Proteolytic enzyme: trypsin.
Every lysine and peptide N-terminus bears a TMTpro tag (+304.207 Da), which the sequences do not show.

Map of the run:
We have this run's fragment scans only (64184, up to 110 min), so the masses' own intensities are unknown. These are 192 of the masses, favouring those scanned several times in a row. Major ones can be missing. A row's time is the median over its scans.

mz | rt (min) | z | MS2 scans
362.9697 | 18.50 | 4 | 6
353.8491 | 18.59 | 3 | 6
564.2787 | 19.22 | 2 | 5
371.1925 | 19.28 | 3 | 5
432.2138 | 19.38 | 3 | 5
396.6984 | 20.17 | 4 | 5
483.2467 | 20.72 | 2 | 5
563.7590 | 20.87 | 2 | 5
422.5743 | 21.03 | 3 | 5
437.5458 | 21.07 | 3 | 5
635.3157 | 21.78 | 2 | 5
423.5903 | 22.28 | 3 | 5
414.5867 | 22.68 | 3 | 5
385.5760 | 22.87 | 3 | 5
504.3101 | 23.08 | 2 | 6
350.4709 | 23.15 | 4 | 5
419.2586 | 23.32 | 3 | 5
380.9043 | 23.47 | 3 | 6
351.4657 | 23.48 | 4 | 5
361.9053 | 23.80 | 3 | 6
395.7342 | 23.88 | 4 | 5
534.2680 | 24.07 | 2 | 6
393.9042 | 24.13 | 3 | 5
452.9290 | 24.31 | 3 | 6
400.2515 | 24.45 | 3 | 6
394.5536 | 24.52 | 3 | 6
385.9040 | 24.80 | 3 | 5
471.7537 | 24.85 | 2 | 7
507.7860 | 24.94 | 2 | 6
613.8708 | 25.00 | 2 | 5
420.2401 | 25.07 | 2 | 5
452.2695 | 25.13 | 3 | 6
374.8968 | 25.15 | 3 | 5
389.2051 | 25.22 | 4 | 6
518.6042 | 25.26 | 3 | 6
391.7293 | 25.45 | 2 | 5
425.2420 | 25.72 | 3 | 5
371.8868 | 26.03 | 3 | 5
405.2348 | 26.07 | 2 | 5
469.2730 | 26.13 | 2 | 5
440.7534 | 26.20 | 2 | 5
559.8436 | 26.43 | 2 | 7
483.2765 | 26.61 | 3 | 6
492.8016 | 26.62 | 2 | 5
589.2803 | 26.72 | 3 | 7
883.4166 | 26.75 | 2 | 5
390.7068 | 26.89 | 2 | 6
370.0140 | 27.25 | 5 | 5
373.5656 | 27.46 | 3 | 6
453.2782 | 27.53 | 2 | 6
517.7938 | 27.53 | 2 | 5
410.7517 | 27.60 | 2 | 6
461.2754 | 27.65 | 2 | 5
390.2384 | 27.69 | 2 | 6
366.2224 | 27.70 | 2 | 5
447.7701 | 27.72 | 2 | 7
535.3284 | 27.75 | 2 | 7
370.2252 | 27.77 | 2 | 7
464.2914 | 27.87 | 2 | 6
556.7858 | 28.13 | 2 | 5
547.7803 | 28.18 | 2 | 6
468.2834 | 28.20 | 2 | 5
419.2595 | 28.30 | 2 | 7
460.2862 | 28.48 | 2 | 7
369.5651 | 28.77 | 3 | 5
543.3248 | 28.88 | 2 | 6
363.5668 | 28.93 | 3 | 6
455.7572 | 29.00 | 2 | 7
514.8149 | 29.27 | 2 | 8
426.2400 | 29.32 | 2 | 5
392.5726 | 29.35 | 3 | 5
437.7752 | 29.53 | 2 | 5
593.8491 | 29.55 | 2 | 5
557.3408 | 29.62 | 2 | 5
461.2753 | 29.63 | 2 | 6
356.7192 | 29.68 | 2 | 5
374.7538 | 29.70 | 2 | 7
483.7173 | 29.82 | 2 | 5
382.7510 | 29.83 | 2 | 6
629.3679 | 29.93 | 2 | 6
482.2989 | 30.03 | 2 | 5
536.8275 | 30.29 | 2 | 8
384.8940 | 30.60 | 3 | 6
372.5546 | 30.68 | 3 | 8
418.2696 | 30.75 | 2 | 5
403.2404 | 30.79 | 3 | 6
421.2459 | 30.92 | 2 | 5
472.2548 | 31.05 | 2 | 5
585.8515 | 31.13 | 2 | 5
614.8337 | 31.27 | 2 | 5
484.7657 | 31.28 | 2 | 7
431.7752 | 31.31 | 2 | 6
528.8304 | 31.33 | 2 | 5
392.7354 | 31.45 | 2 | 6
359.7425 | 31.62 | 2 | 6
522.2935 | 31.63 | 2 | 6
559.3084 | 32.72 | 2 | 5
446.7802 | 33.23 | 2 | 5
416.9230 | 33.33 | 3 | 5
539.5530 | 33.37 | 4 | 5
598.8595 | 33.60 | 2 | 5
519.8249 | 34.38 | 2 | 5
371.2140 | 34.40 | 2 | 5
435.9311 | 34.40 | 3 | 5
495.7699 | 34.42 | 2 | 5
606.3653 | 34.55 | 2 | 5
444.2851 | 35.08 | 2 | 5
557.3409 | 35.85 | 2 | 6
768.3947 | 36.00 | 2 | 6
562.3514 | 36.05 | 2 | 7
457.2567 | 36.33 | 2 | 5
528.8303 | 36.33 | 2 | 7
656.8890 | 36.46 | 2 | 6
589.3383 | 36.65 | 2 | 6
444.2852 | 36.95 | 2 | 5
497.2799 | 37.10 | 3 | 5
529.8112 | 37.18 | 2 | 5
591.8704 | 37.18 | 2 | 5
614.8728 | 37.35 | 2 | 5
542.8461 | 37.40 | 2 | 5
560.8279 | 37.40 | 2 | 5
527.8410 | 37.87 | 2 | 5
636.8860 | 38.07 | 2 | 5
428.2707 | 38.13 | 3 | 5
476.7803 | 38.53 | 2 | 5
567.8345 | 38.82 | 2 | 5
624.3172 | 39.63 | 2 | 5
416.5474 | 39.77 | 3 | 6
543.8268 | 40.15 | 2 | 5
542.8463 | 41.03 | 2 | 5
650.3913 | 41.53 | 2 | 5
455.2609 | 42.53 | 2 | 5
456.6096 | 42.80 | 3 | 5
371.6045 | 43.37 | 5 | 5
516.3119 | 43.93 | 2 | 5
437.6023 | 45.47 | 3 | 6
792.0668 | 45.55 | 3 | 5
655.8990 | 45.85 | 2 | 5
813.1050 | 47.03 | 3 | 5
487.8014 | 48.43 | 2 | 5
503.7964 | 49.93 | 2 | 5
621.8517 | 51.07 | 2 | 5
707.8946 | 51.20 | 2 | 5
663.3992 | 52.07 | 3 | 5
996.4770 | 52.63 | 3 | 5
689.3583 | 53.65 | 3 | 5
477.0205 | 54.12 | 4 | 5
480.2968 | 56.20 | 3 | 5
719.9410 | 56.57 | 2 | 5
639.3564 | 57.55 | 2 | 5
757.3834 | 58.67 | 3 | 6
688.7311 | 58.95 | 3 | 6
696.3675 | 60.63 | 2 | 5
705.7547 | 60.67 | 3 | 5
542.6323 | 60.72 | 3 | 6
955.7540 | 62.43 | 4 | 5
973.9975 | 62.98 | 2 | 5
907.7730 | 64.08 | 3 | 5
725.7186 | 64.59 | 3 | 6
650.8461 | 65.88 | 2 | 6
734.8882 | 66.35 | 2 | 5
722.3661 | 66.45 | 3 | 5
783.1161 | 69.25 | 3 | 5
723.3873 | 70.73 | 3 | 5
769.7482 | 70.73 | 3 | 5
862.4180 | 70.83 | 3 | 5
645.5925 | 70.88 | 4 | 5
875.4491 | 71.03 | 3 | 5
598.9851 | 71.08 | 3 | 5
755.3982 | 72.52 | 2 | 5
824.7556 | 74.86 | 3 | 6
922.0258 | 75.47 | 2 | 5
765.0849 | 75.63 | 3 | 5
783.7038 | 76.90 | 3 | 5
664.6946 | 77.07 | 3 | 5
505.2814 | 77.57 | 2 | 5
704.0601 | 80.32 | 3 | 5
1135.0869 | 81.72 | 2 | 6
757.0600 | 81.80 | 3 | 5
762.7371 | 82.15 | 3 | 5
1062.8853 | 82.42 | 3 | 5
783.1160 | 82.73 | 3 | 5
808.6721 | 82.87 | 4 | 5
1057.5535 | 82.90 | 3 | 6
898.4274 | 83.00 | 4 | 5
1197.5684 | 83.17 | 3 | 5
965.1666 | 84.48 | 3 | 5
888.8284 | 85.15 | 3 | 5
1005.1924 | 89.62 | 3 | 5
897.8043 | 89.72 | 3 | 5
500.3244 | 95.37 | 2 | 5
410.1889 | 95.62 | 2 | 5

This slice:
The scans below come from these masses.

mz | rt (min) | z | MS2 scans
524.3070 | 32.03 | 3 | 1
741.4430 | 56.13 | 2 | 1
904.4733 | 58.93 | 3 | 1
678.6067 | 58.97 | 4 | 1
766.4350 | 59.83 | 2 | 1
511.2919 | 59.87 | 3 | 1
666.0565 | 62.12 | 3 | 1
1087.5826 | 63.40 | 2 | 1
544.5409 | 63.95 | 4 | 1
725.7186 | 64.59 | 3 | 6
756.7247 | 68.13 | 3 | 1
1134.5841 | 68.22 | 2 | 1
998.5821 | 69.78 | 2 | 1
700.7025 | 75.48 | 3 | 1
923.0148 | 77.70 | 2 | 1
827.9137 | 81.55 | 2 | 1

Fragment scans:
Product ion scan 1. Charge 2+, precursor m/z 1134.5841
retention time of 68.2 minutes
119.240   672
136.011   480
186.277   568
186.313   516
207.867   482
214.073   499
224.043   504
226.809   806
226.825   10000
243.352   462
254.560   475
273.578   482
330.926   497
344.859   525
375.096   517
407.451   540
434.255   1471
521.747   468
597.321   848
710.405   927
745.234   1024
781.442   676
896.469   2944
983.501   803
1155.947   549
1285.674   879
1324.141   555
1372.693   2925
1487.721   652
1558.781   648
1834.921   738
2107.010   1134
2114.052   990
Peak identities:
- y13, 1285.67
- y14, 1372.69
- y15, 1487.72
- y16, 1558.78
- y18, 1834.92
- b1, 434.26
- b2, 597.32
- b3, 710.41
- b4, 781.44
- b5, 896.47
- b6, 983.50
ID: EYLADSPANNGAVATMAIR
Chance of being right: 0.90

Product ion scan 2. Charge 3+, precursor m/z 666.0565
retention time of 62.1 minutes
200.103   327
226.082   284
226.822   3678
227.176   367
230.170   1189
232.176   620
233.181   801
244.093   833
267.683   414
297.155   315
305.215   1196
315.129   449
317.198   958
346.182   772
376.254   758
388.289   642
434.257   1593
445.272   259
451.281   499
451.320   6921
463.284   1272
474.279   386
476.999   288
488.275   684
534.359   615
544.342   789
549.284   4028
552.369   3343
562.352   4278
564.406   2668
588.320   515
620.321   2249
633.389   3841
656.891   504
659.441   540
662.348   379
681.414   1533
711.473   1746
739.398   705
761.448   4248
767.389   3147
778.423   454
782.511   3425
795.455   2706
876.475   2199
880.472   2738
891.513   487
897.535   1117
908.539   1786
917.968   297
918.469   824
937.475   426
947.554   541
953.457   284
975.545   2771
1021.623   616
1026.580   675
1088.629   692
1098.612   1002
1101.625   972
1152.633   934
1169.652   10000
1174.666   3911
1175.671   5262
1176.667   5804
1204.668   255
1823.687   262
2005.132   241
Peak identities:
- y1, 451.32
- y2, 552.37
- y3, 681.41
- y4, 795.46
- y5, 908.54
- y6, 1021.62
- b1, 376.25
- b2, 463.28
- b3, 562.35
- b4, 633.39
- b5, 761.45
- b6, 876.48
- b7, 975.55
- b8, 1088.63
- y2-H2O^2+, 267.68
- y4-NH3, 778.42
- y5-NH3, 891.51
- b2-H2O, 445.27
- b3-H2O, 544.34
- a3, 534.36
- a7, 947.55
- AQN[Deamidated] internal, 315.13
- intact tag, 305.22
ID: ASVAQN[Deamidated]VILNETK
Chance of being right: 0.99

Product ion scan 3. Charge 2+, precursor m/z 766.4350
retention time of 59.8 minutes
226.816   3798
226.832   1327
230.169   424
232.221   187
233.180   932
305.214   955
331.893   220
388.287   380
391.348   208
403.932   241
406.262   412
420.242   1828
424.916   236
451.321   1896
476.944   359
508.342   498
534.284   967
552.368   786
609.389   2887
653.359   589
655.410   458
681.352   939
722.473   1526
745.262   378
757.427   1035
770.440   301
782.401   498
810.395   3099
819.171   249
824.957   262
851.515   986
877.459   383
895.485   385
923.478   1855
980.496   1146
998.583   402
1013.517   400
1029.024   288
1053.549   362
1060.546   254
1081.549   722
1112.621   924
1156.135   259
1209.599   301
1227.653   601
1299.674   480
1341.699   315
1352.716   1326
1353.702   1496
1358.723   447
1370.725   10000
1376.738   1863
Peak identities:
- y1, 451.32
- y2, 552.37
- y3, 609.39
- y4, 722.47
- y5, 851.52
- y6, 998.58
- y7, 1112.62
- b1, 420.24
- b2, 534.28
- b3, 681.35
- b4, 810.40
- b5, 923.48
- b6, 980.50
- b7, 1081.55
- a3, 653.36
- a4, 782.40
- a5, 895.49
- a7, 1053.55
- precursor-H2O^2+, 757.43
- intact tag, 305.21
ID: DNFELGTK
Chance of being right: 0.99

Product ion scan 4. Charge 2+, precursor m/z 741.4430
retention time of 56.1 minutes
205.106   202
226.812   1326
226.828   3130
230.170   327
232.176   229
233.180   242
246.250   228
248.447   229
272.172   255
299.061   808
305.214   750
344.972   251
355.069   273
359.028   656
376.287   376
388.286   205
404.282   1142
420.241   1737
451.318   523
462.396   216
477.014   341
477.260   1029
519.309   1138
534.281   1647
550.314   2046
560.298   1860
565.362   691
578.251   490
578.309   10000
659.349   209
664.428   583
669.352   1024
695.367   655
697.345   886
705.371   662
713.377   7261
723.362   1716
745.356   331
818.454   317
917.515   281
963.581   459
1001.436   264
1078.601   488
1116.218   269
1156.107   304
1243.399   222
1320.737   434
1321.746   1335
Peak identities:
- y1, 451.32
- y2, 565.36
- y3, 664.43
- y6, 963.58
- y7, 1078.60
- b1, 404.28
- b2, 519.31
- b4, 705.37
- b5, 818.45
- b6, 917.52
- a1, 376.29
- intact tag, 305.21
ID: VN[Deamidated]ADIVNK
Chance of being right: 0.85

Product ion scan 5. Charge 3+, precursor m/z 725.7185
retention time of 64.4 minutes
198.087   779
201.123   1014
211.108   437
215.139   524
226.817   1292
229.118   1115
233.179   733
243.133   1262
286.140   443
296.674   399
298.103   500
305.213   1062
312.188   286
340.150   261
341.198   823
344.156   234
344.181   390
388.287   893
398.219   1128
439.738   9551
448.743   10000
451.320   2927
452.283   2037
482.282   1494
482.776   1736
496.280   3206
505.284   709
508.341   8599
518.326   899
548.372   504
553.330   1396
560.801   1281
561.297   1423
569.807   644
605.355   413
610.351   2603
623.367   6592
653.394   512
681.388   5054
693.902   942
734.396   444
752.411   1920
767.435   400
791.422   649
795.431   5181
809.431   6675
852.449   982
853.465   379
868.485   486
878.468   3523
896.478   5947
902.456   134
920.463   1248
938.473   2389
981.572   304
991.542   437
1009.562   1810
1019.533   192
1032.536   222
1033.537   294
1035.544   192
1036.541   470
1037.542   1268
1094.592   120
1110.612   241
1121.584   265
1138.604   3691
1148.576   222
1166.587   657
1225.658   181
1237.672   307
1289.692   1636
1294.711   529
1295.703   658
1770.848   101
Peak identities:
- y1, 451.32
- y2, 508.34
- y3, 623.37
- y3^2+, 312.19
- y4, 752.41
- y5, 809.43
- y6, 938.47
- y7, 1037.54
- y8, 1166.59
- b1, 452.28
- b2, 553.33
- b3, 610.35
- b4, 681.39
- b5, 795.43
- b6, 896.48
- b7, 1009.56
- b8, 1138.60
- b9, 1237.67
- y3-H2O, 605.36
- y4-H2O, 734.40
- y5-H2O, 791.42
- y6-H2O, 920.46
- y7-H2O, 1019.53
- y8-H2O, 1148.58
- b6-H2O, 878.47
- b7-H2O, 991.54
- b8-NH3, 1121.58
- a4, 653.39
- a5, 767.44
- a6, 868.49
- a7, 981.57
- a8, 1110.61
- EV-CO internal, 201.12
- EV-H2O internal, 211.11
- TL internal, 215.14
- EV internal, 229.12
- LE internal, 243.13
- VEG internal, 286.14
- TGAN internal, 344.16
- TLE internal, 344.18
- intact tag, 305.21
ID: FTGANTLEVEGEN[Deamidated]GK
Chance of being right: 0.99

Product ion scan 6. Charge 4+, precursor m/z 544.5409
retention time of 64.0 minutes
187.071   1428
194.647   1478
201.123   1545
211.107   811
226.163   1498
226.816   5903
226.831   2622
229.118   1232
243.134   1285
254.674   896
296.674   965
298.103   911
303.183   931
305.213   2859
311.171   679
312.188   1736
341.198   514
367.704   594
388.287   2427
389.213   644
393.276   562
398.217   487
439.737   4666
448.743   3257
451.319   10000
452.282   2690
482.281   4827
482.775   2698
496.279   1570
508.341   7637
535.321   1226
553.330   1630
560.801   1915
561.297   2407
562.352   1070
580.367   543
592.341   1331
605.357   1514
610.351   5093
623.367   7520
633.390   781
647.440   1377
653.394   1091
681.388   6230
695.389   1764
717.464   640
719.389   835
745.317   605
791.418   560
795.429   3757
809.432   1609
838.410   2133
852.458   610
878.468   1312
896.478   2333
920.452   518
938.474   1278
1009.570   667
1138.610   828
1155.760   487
The same neutral mass as scan 5, at another charge and at about the same time. The peaks in common include scan 5's b7, b8, y1, y2, y3, y3^2+, y5 and y6.
Peak identities:
- y1, 451.32
- y1^2+, 226.16
- y2, 508.34
- y2^2+, 254.67
- y3, 623.37
- y3^2+, 312.19
- y5, 809.43
- y6, 938.47
- b1, 452.28
- b2, 553.33
- b3, 610.35
- b4, 681.39
- b5, 795.43
- b6, 896.48
- b7, 1009.57
- b8, 1138.61
- y3-H2O, 605.36
- y4-H2O^2+, 367.70
- y5-H2O, 791.42
- b2-H2O, 535.32
- b3-H2O, 592.34
- b6-H2O, 878.47
- a4, 653.39
- EG internal, 187.07
- EV-CO internal, 201.12
- EV-H2O internal, 211.11
- EV internal, 229.12
- LE internal, 243.13
- intact tag, 305.21
ID: FTGANTLEVEGEN[Deamidated]GK
Chance of being right: 0.99

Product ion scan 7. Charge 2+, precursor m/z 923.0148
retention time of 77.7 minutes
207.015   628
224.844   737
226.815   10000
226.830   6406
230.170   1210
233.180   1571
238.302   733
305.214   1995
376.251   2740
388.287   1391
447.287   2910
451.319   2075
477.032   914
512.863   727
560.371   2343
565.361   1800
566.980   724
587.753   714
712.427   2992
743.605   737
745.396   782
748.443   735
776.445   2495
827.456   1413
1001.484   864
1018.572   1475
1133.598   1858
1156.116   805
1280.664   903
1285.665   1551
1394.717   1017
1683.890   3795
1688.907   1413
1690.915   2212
Peak identities:
- y1, 451.32
- y2, 565.36
- y3, 712.43
- y4, 827.46
- y8, 1285.67
- b1, 376.25
- b2, 447.29
- b3, 560.37
- b5, 776.45
- b7, 1018.57
- b8, 1133.60
- b9, 1280.66
- b10, 1394.72
- intact tag, 305.21
ID: AALSELEDFNK
Chance of being right: 0.99

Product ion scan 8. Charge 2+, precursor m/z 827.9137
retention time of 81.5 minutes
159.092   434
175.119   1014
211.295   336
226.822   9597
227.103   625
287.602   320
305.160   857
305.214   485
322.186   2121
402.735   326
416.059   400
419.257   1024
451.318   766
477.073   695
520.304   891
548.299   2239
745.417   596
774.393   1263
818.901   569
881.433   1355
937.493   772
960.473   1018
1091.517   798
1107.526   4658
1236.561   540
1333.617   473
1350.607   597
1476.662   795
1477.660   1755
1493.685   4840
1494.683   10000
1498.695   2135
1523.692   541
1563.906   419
Peak identities:
- y1, 175.12
- y2, 322.19
- y6, 881.43
- y8, 1107.53
- y9, 1236.56
- b1, 419.26
- b2, 548.30
- b4, 774.39
- b5, 960.47
- b6, 1091.52
- y2-NH3, 305.16
- a2, 520.30
- precursor-H2O^2+, 818.90
- immonium W, 159.09
- intact tag, 305.21
ID: NEPEWMLEFR
Chance of being right: 0.99

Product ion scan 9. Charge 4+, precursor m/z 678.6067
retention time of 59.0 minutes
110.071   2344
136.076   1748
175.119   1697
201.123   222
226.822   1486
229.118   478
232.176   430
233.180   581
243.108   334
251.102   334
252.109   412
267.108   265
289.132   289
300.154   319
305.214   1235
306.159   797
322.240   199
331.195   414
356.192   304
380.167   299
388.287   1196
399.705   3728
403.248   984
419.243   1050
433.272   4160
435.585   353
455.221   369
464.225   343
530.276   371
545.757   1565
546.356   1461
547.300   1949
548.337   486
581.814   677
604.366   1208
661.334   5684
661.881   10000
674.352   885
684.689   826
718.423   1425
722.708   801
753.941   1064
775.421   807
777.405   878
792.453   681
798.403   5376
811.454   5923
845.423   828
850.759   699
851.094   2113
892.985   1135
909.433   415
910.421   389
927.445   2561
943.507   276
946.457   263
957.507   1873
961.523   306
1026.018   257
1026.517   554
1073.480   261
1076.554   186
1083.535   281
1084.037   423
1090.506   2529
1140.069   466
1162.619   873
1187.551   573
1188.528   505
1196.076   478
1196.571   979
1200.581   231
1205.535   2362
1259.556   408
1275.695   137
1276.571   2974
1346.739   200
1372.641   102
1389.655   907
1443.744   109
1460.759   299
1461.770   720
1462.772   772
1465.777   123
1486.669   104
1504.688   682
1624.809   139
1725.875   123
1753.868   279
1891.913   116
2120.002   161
Peak identities:
- y1, 175.12
- y2, 306.16
- y3, 419.24
- y4, 547.30
- y6, 798.40
- y6^2+, 399.71
- y7, 927.45
- y7^2+, 464.23
- y8, 1090.51
- y8^2+, 545.76
- y9, 1205.54
- y10, 1276.57
- y11, 1389.66
- y12, 1504.69
- y15^2+, 1083.54
- y16^2+, 1140.07
- b1, 433.27
- b2, 546.36
- b4, 775.42
- b5^2+, 604.37
- b6^2+, 661.88
- b7^2+, 718.42
- b8^2+, 753.94
- b9^2+, 811.45
- b10^2+, 892.99
- b11^2+, 957.51
- y2-NH3, 289.13
- y4-NH3, 530.28
- y7-H2O, 909.43
- y7-NH3, 910.42
- y7-H2O^2+, 455.22
- y8-NH3, 1073.48
- y10-NH3, 1259.56
- y11-NH3, 1372.64
- y12-H2O, 1486.67
- precursor-NH3^4+, 674.35
- LD-CO internal, 201.12
- LD internal, 229.12
- NQ internal, 243.11
- HN internal, 252.11
- EH internal, 267.11
- DIA internal, 300.15
- NQL internal, 356.19
- HNQ internal, 380.17
- KD internal, 548.34
- DNKD internal, 777.41
- immonium H, 110.07
- immonium Y, 136.08
- intact tag, 305.21
- y15^2+ M+1, 1084.04
ID: QLDNKDIADYEHNQLMR
Chance of being right: 0.99

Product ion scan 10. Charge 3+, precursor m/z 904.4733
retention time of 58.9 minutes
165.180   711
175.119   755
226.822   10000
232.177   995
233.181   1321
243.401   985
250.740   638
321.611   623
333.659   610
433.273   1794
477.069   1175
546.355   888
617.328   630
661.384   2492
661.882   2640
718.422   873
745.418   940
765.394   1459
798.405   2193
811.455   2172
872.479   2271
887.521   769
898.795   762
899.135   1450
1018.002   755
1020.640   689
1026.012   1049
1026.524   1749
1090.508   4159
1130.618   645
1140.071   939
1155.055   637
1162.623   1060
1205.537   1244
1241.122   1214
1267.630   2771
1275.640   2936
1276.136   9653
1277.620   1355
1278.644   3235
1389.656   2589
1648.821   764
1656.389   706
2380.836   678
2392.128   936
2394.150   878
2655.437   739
Same neutral mass as scan 9, at another charge and at about the same time. Recurring here: that scan's b7^2+, b9^2+, y1, y6, y8, y9, y11 and y16^2+.
Peak identities:
- y1, 175.12
- y6, 798.41
- y8, 1090.51
- y9, 1205.54
- y11, 1389.66
- y14^2+, 1026.01
- y16^2+, 1140.07
- b1, 433.27
- b2, 546.36
- b3, 661.38
- b6^2+, 661.88
- b7^2+, 718.42
- b9^2+, 811.46
- precursor-NH3^3+, 898.80
- precursor-NH3^3+ M+1, 899.14
ID: QLDNKDIADYEHNQLMR
Chance of being right: 0.99

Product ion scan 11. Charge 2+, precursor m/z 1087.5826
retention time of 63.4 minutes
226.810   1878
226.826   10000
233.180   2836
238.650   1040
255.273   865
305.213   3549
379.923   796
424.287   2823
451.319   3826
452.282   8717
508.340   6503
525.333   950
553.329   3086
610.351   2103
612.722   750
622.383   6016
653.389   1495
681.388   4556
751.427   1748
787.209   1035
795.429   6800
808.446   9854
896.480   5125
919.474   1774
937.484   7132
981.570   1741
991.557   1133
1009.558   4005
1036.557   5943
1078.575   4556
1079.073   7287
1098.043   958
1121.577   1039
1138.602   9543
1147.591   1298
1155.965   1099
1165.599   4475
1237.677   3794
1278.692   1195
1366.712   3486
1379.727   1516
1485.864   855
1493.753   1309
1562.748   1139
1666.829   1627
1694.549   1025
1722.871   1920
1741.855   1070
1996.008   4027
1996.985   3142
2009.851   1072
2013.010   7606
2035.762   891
Compared with scan 5, the neutral mass is about 0.98 Da lighter. Recurring here: that scan's b4, b5, b6, b7, b8, b9, y1 and y2. Moved by the same mass: scan 5's y3 to 622.38, y4 to 751.43, y5 to 808.45, y6 to 937.48, y7 to 1036.56.
Peak identities:
- y1, 451.32
- y2, 508.34
- y3, 622.38
- y4, 751.43
- y5, 808.45
- y6, 937.48
- y7, 1036.56
- y8, 1165.60
- y9, 1278.69
- y10, 1379.73
- y14, 1722.87
- b1, 452.28
- b2, 553.33
- b3, 610.35
- b4, 681.39
- b5, 795.43
- b6, 896.48
- b7, 1009.56
- b8, 1138.60
- b9, 1237.68
- b10, 1366.71
- b13, 1666.83
- y6-H2O, 919.47
- y8-H2O, 1147.59
- b7-H2O, 991.56
- b8-NH3, 1121.58
- a1, 424.29
- a2, 525.33
- a4, 653.39
- a7, 981.57
- precursor-H2O^2+, 1078.58
- precursor-NH3^2+, 1079.07
- intact tag, 305.21
ID: FTGANTLEVEGENGK
Chance of being right: 0.99

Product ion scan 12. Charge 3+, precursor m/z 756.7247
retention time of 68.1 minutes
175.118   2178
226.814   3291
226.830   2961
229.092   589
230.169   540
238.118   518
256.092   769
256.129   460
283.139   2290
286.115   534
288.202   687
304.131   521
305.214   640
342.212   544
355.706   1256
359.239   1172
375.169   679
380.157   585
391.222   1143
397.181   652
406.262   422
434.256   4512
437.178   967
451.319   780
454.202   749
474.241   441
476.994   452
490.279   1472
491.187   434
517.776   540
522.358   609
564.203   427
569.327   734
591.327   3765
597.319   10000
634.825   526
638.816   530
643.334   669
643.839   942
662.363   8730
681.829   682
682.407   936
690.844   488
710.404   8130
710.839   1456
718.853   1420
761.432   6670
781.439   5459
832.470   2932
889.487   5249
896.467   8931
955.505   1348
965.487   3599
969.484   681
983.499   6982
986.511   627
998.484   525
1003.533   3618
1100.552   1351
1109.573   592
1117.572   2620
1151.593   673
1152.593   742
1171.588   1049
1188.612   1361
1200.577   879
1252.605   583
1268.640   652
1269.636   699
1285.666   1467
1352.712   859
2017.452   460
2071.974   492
The same neutral mass as scan 1, in a different charge state and at about the same time. The peaks in common include scan 1's b1, b2, b3, b4, b5, b6 and y13.
Peak identities:
- y1, 175.12
- y2, 288.20
- y3, 359.24
- y4, 490.28
- y5, 591.33
- y6, 662.36
- y7, 761.43
- y8, 832.47
- y9, 889.49
- y10, 1003.53
- y11, 1117.57
- y12, 1188.61
- y13, 1285.67
- y13^2+, 643.33
- b1, 434.26
- b2, 597.32
- b3, 710.40
- b4, 781.44
- b5, 896.47
- b6, 983.50
- b8, 1151.59
- y3-NH3, 342.21
- y10-NH3, 986.51
- y11-NH3, 1100.55
- y12-NH3, 1171.59
- y13-NH3, 1268.64
- y13-NH3^2+, 634.83
- b6-H2O, 965.49
- a1, 406.26
- a2, 569.33
- a3, 682.41
- a6, 955.51
- NN internal, 229.09
- SPA-H2O internal, 238.12
- SPA internal, 256.13
- PAN internal, 283.14
- NNG internal, 286.12
- ATM internal, 304.13
- ATMA internal, 375.17
- PANN internal, 397.18
- PANNG internal, 454.20
- intact tag, 305.21
- y13^2+ M+1, 643.84
- b8 M+1, 1152.59
- y13-NH3 M+1, 1269.64
ID: EYLADSPANNGAVATMAIR
Chance of being right: 0.99

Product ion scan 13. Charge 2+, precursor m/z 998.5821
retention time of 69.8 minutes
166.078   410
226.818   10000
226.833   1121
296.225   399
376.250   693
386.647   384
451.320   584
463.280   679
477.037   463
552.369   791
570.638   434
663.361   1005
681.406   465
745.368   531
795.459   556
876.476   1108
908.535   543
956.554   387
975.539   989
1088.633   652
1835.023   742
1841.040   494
Same neutral mass as scan 2, at another charge, but 8 min later. Recurring here: scan 2's b6, b7, b8, y1, y2, y3, y4 and y5.
Peak identities:
- y1, 451.32
- y2, 552.37
- y3, 681.41
- y4, 795.46
- y5, 908.54
- b1, 376.25
- b2, 463.28
- b6, 876.48
- b7, 975.54
- b8, 1088.63
ID: ASVAQN[Deamidated]VILNETK
Chance of being right: 0.60
Other contenders: ASVAQ[Deamidated]NVILNETK, probability 0.35

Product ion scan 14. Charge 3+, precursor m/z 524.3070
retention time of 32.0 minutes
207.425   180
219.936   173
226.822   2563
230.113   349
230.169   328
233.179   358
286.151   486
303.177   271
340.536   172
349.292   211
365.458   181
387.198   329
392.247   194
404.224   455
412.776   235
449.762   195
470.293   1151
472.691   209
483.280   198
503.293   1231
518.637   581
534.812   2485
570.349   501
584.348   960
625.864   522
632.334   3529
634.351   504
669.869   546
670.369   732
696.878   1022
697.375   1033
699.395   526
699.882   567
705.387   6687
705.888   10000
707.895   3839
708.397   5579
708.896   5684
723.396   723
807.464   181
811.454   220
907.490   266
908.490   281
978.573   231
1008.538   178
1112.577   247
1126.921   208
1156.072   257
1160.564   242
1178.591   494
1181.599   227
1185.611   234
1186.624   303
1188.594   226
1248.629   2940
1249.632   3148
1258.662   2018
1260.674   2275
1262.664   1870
Peak identities:
- y2, 303.18
- y3, 404.22
- y4, 503.29
- y5, 632.33
- b1, 392.25
- b2^2+, 412.78
- b3^2+, 470.29
- b4^2+, 534.81
- b5^2+, 584.35
- y2-NH3, 286.15
- y3-NH3, 387.20
- b6-H2O^2+, 625.86
- precursor-NH3^3+, 518.64
ID: SKDEVTQR
Chance of being right: 0.99

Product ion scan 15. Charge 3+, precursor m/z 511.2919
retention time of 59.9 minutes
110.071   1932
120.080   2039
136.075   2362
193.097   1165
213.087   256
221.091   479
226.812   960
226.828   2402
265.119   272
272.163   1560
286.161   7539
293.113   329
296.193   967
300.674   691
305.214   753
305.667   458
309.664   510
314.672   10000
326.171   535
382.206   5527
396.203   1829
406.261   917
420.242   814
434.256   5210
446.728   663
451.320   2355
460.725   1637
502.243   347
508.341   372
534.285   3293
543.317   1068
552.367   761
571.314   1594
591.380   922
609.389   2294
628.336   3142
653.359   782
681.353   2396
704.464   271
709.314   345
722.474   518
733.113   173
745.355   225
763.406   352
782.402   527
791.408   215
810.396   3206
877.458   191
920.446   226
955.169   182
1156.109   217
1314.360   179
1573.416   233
Same neutral mass as scan 3, in a different charge state and at about the same time. Recurring here: that scan's b1, b2, b3, b4, y1, y2, y3 and y4.
Peak identities:
- y1, 451.32
- y2, 552.37
- y3, 609.39
- y4, 722.47
- b1, 420.24
- b2, 534.29
- b3, 681.35
- b4, 810.40
- y3-H2O, 591.38
- y3-H2O^2+, 296.19
- y4-H2O, 704.46
- a3, 653.36
- a4, 782.40
- immonium F, 120.08
- intact tag, 305.21
ID: DNFELGTK
Chance of being right: 0.99

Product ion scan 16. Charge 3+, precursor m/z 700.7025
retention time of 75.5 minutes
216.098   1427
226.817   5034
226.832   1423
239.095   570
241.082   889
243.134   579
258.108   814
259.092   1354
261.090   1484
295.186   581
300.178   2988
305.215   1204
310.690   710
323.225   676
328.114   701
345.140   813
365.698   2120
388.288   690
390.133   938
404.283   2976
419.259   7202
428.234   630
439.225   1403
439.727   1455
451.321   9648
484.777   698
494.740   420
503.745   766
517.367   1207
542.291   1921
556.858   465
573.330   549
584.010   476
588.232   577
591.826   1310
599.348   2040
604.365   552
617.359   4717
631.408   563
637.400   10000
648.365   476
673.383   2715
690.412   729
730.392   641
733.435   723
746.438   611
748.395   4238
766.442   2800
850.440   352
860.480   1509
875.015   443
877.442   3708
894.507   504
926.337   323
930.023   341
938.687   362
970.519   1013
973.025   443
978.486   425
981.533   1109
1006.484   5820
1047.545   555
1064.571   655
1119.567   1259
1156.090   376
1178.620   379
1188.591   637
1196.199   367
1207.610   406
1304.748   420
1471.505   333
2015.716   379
Peak identities:
- y1, 451.32
- y2, 637.40
- y3, 766.44
- y4, 894.51
- y5, 981.53
- b1, 419.26
- b3, 617.36
- b4, 748.40
- b5, 877.44
- b6, 1006.48
- b7, 1119.57
- y2-NH3^2+, 310.69
- b3-H2O, 599.35
- b4-H2O, 730.39
- b8-H2O, 1188.59
- a6, 978.49
- SQ internal, 216.10
- EE-H2O internal, 241.08
- EL internal, 243.13
- QE internal, 258.11
- EE internal, 259.09
- ME internal, 261.09
- SQE internal, 345.14
- MEE internal, 390.13
- PTMEE internal, 588.23
- intact tag, 305.22
ID: NPTMEELSQEWK
Chance of being right: 0.99

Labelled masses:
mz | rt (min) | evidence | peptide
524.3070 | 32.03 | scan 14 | SKDEVTQR
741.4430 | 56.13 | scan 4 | VN[Deamidated]ADIVNK
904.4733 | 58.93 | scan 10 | QLDNKDIADYEHNQLMR
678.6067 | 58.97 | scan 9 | QLDNKDIADYEHNQLMR
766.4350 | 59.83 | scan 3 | DNFELGTK
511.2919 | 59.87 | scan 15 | DNFELGTK
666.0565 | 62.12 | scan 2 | ASVAQN[Deamidated]VILNETK
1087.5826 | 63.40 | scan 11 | FTGANTLEVEGENGK
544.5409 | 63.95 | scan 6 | FTGANTLEVEGEN[Deamidated]GK
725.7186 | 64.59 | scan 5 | FTGANTLEVEGEN[Deamidated]GK
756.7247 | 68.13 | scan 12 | EYLADSPANNGAVATMAIR
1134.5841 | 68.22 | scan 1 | EYLADSPANNGAVATMAIR
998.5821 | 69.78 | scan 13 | ASVAQN[Deamidated]VILNETK (site uncertain)
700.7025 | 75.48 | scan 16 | NPTMEELSQEWK
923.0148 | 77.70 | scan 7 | AALSELEDFNK
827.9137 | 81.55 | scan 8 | NEPEWMLEFR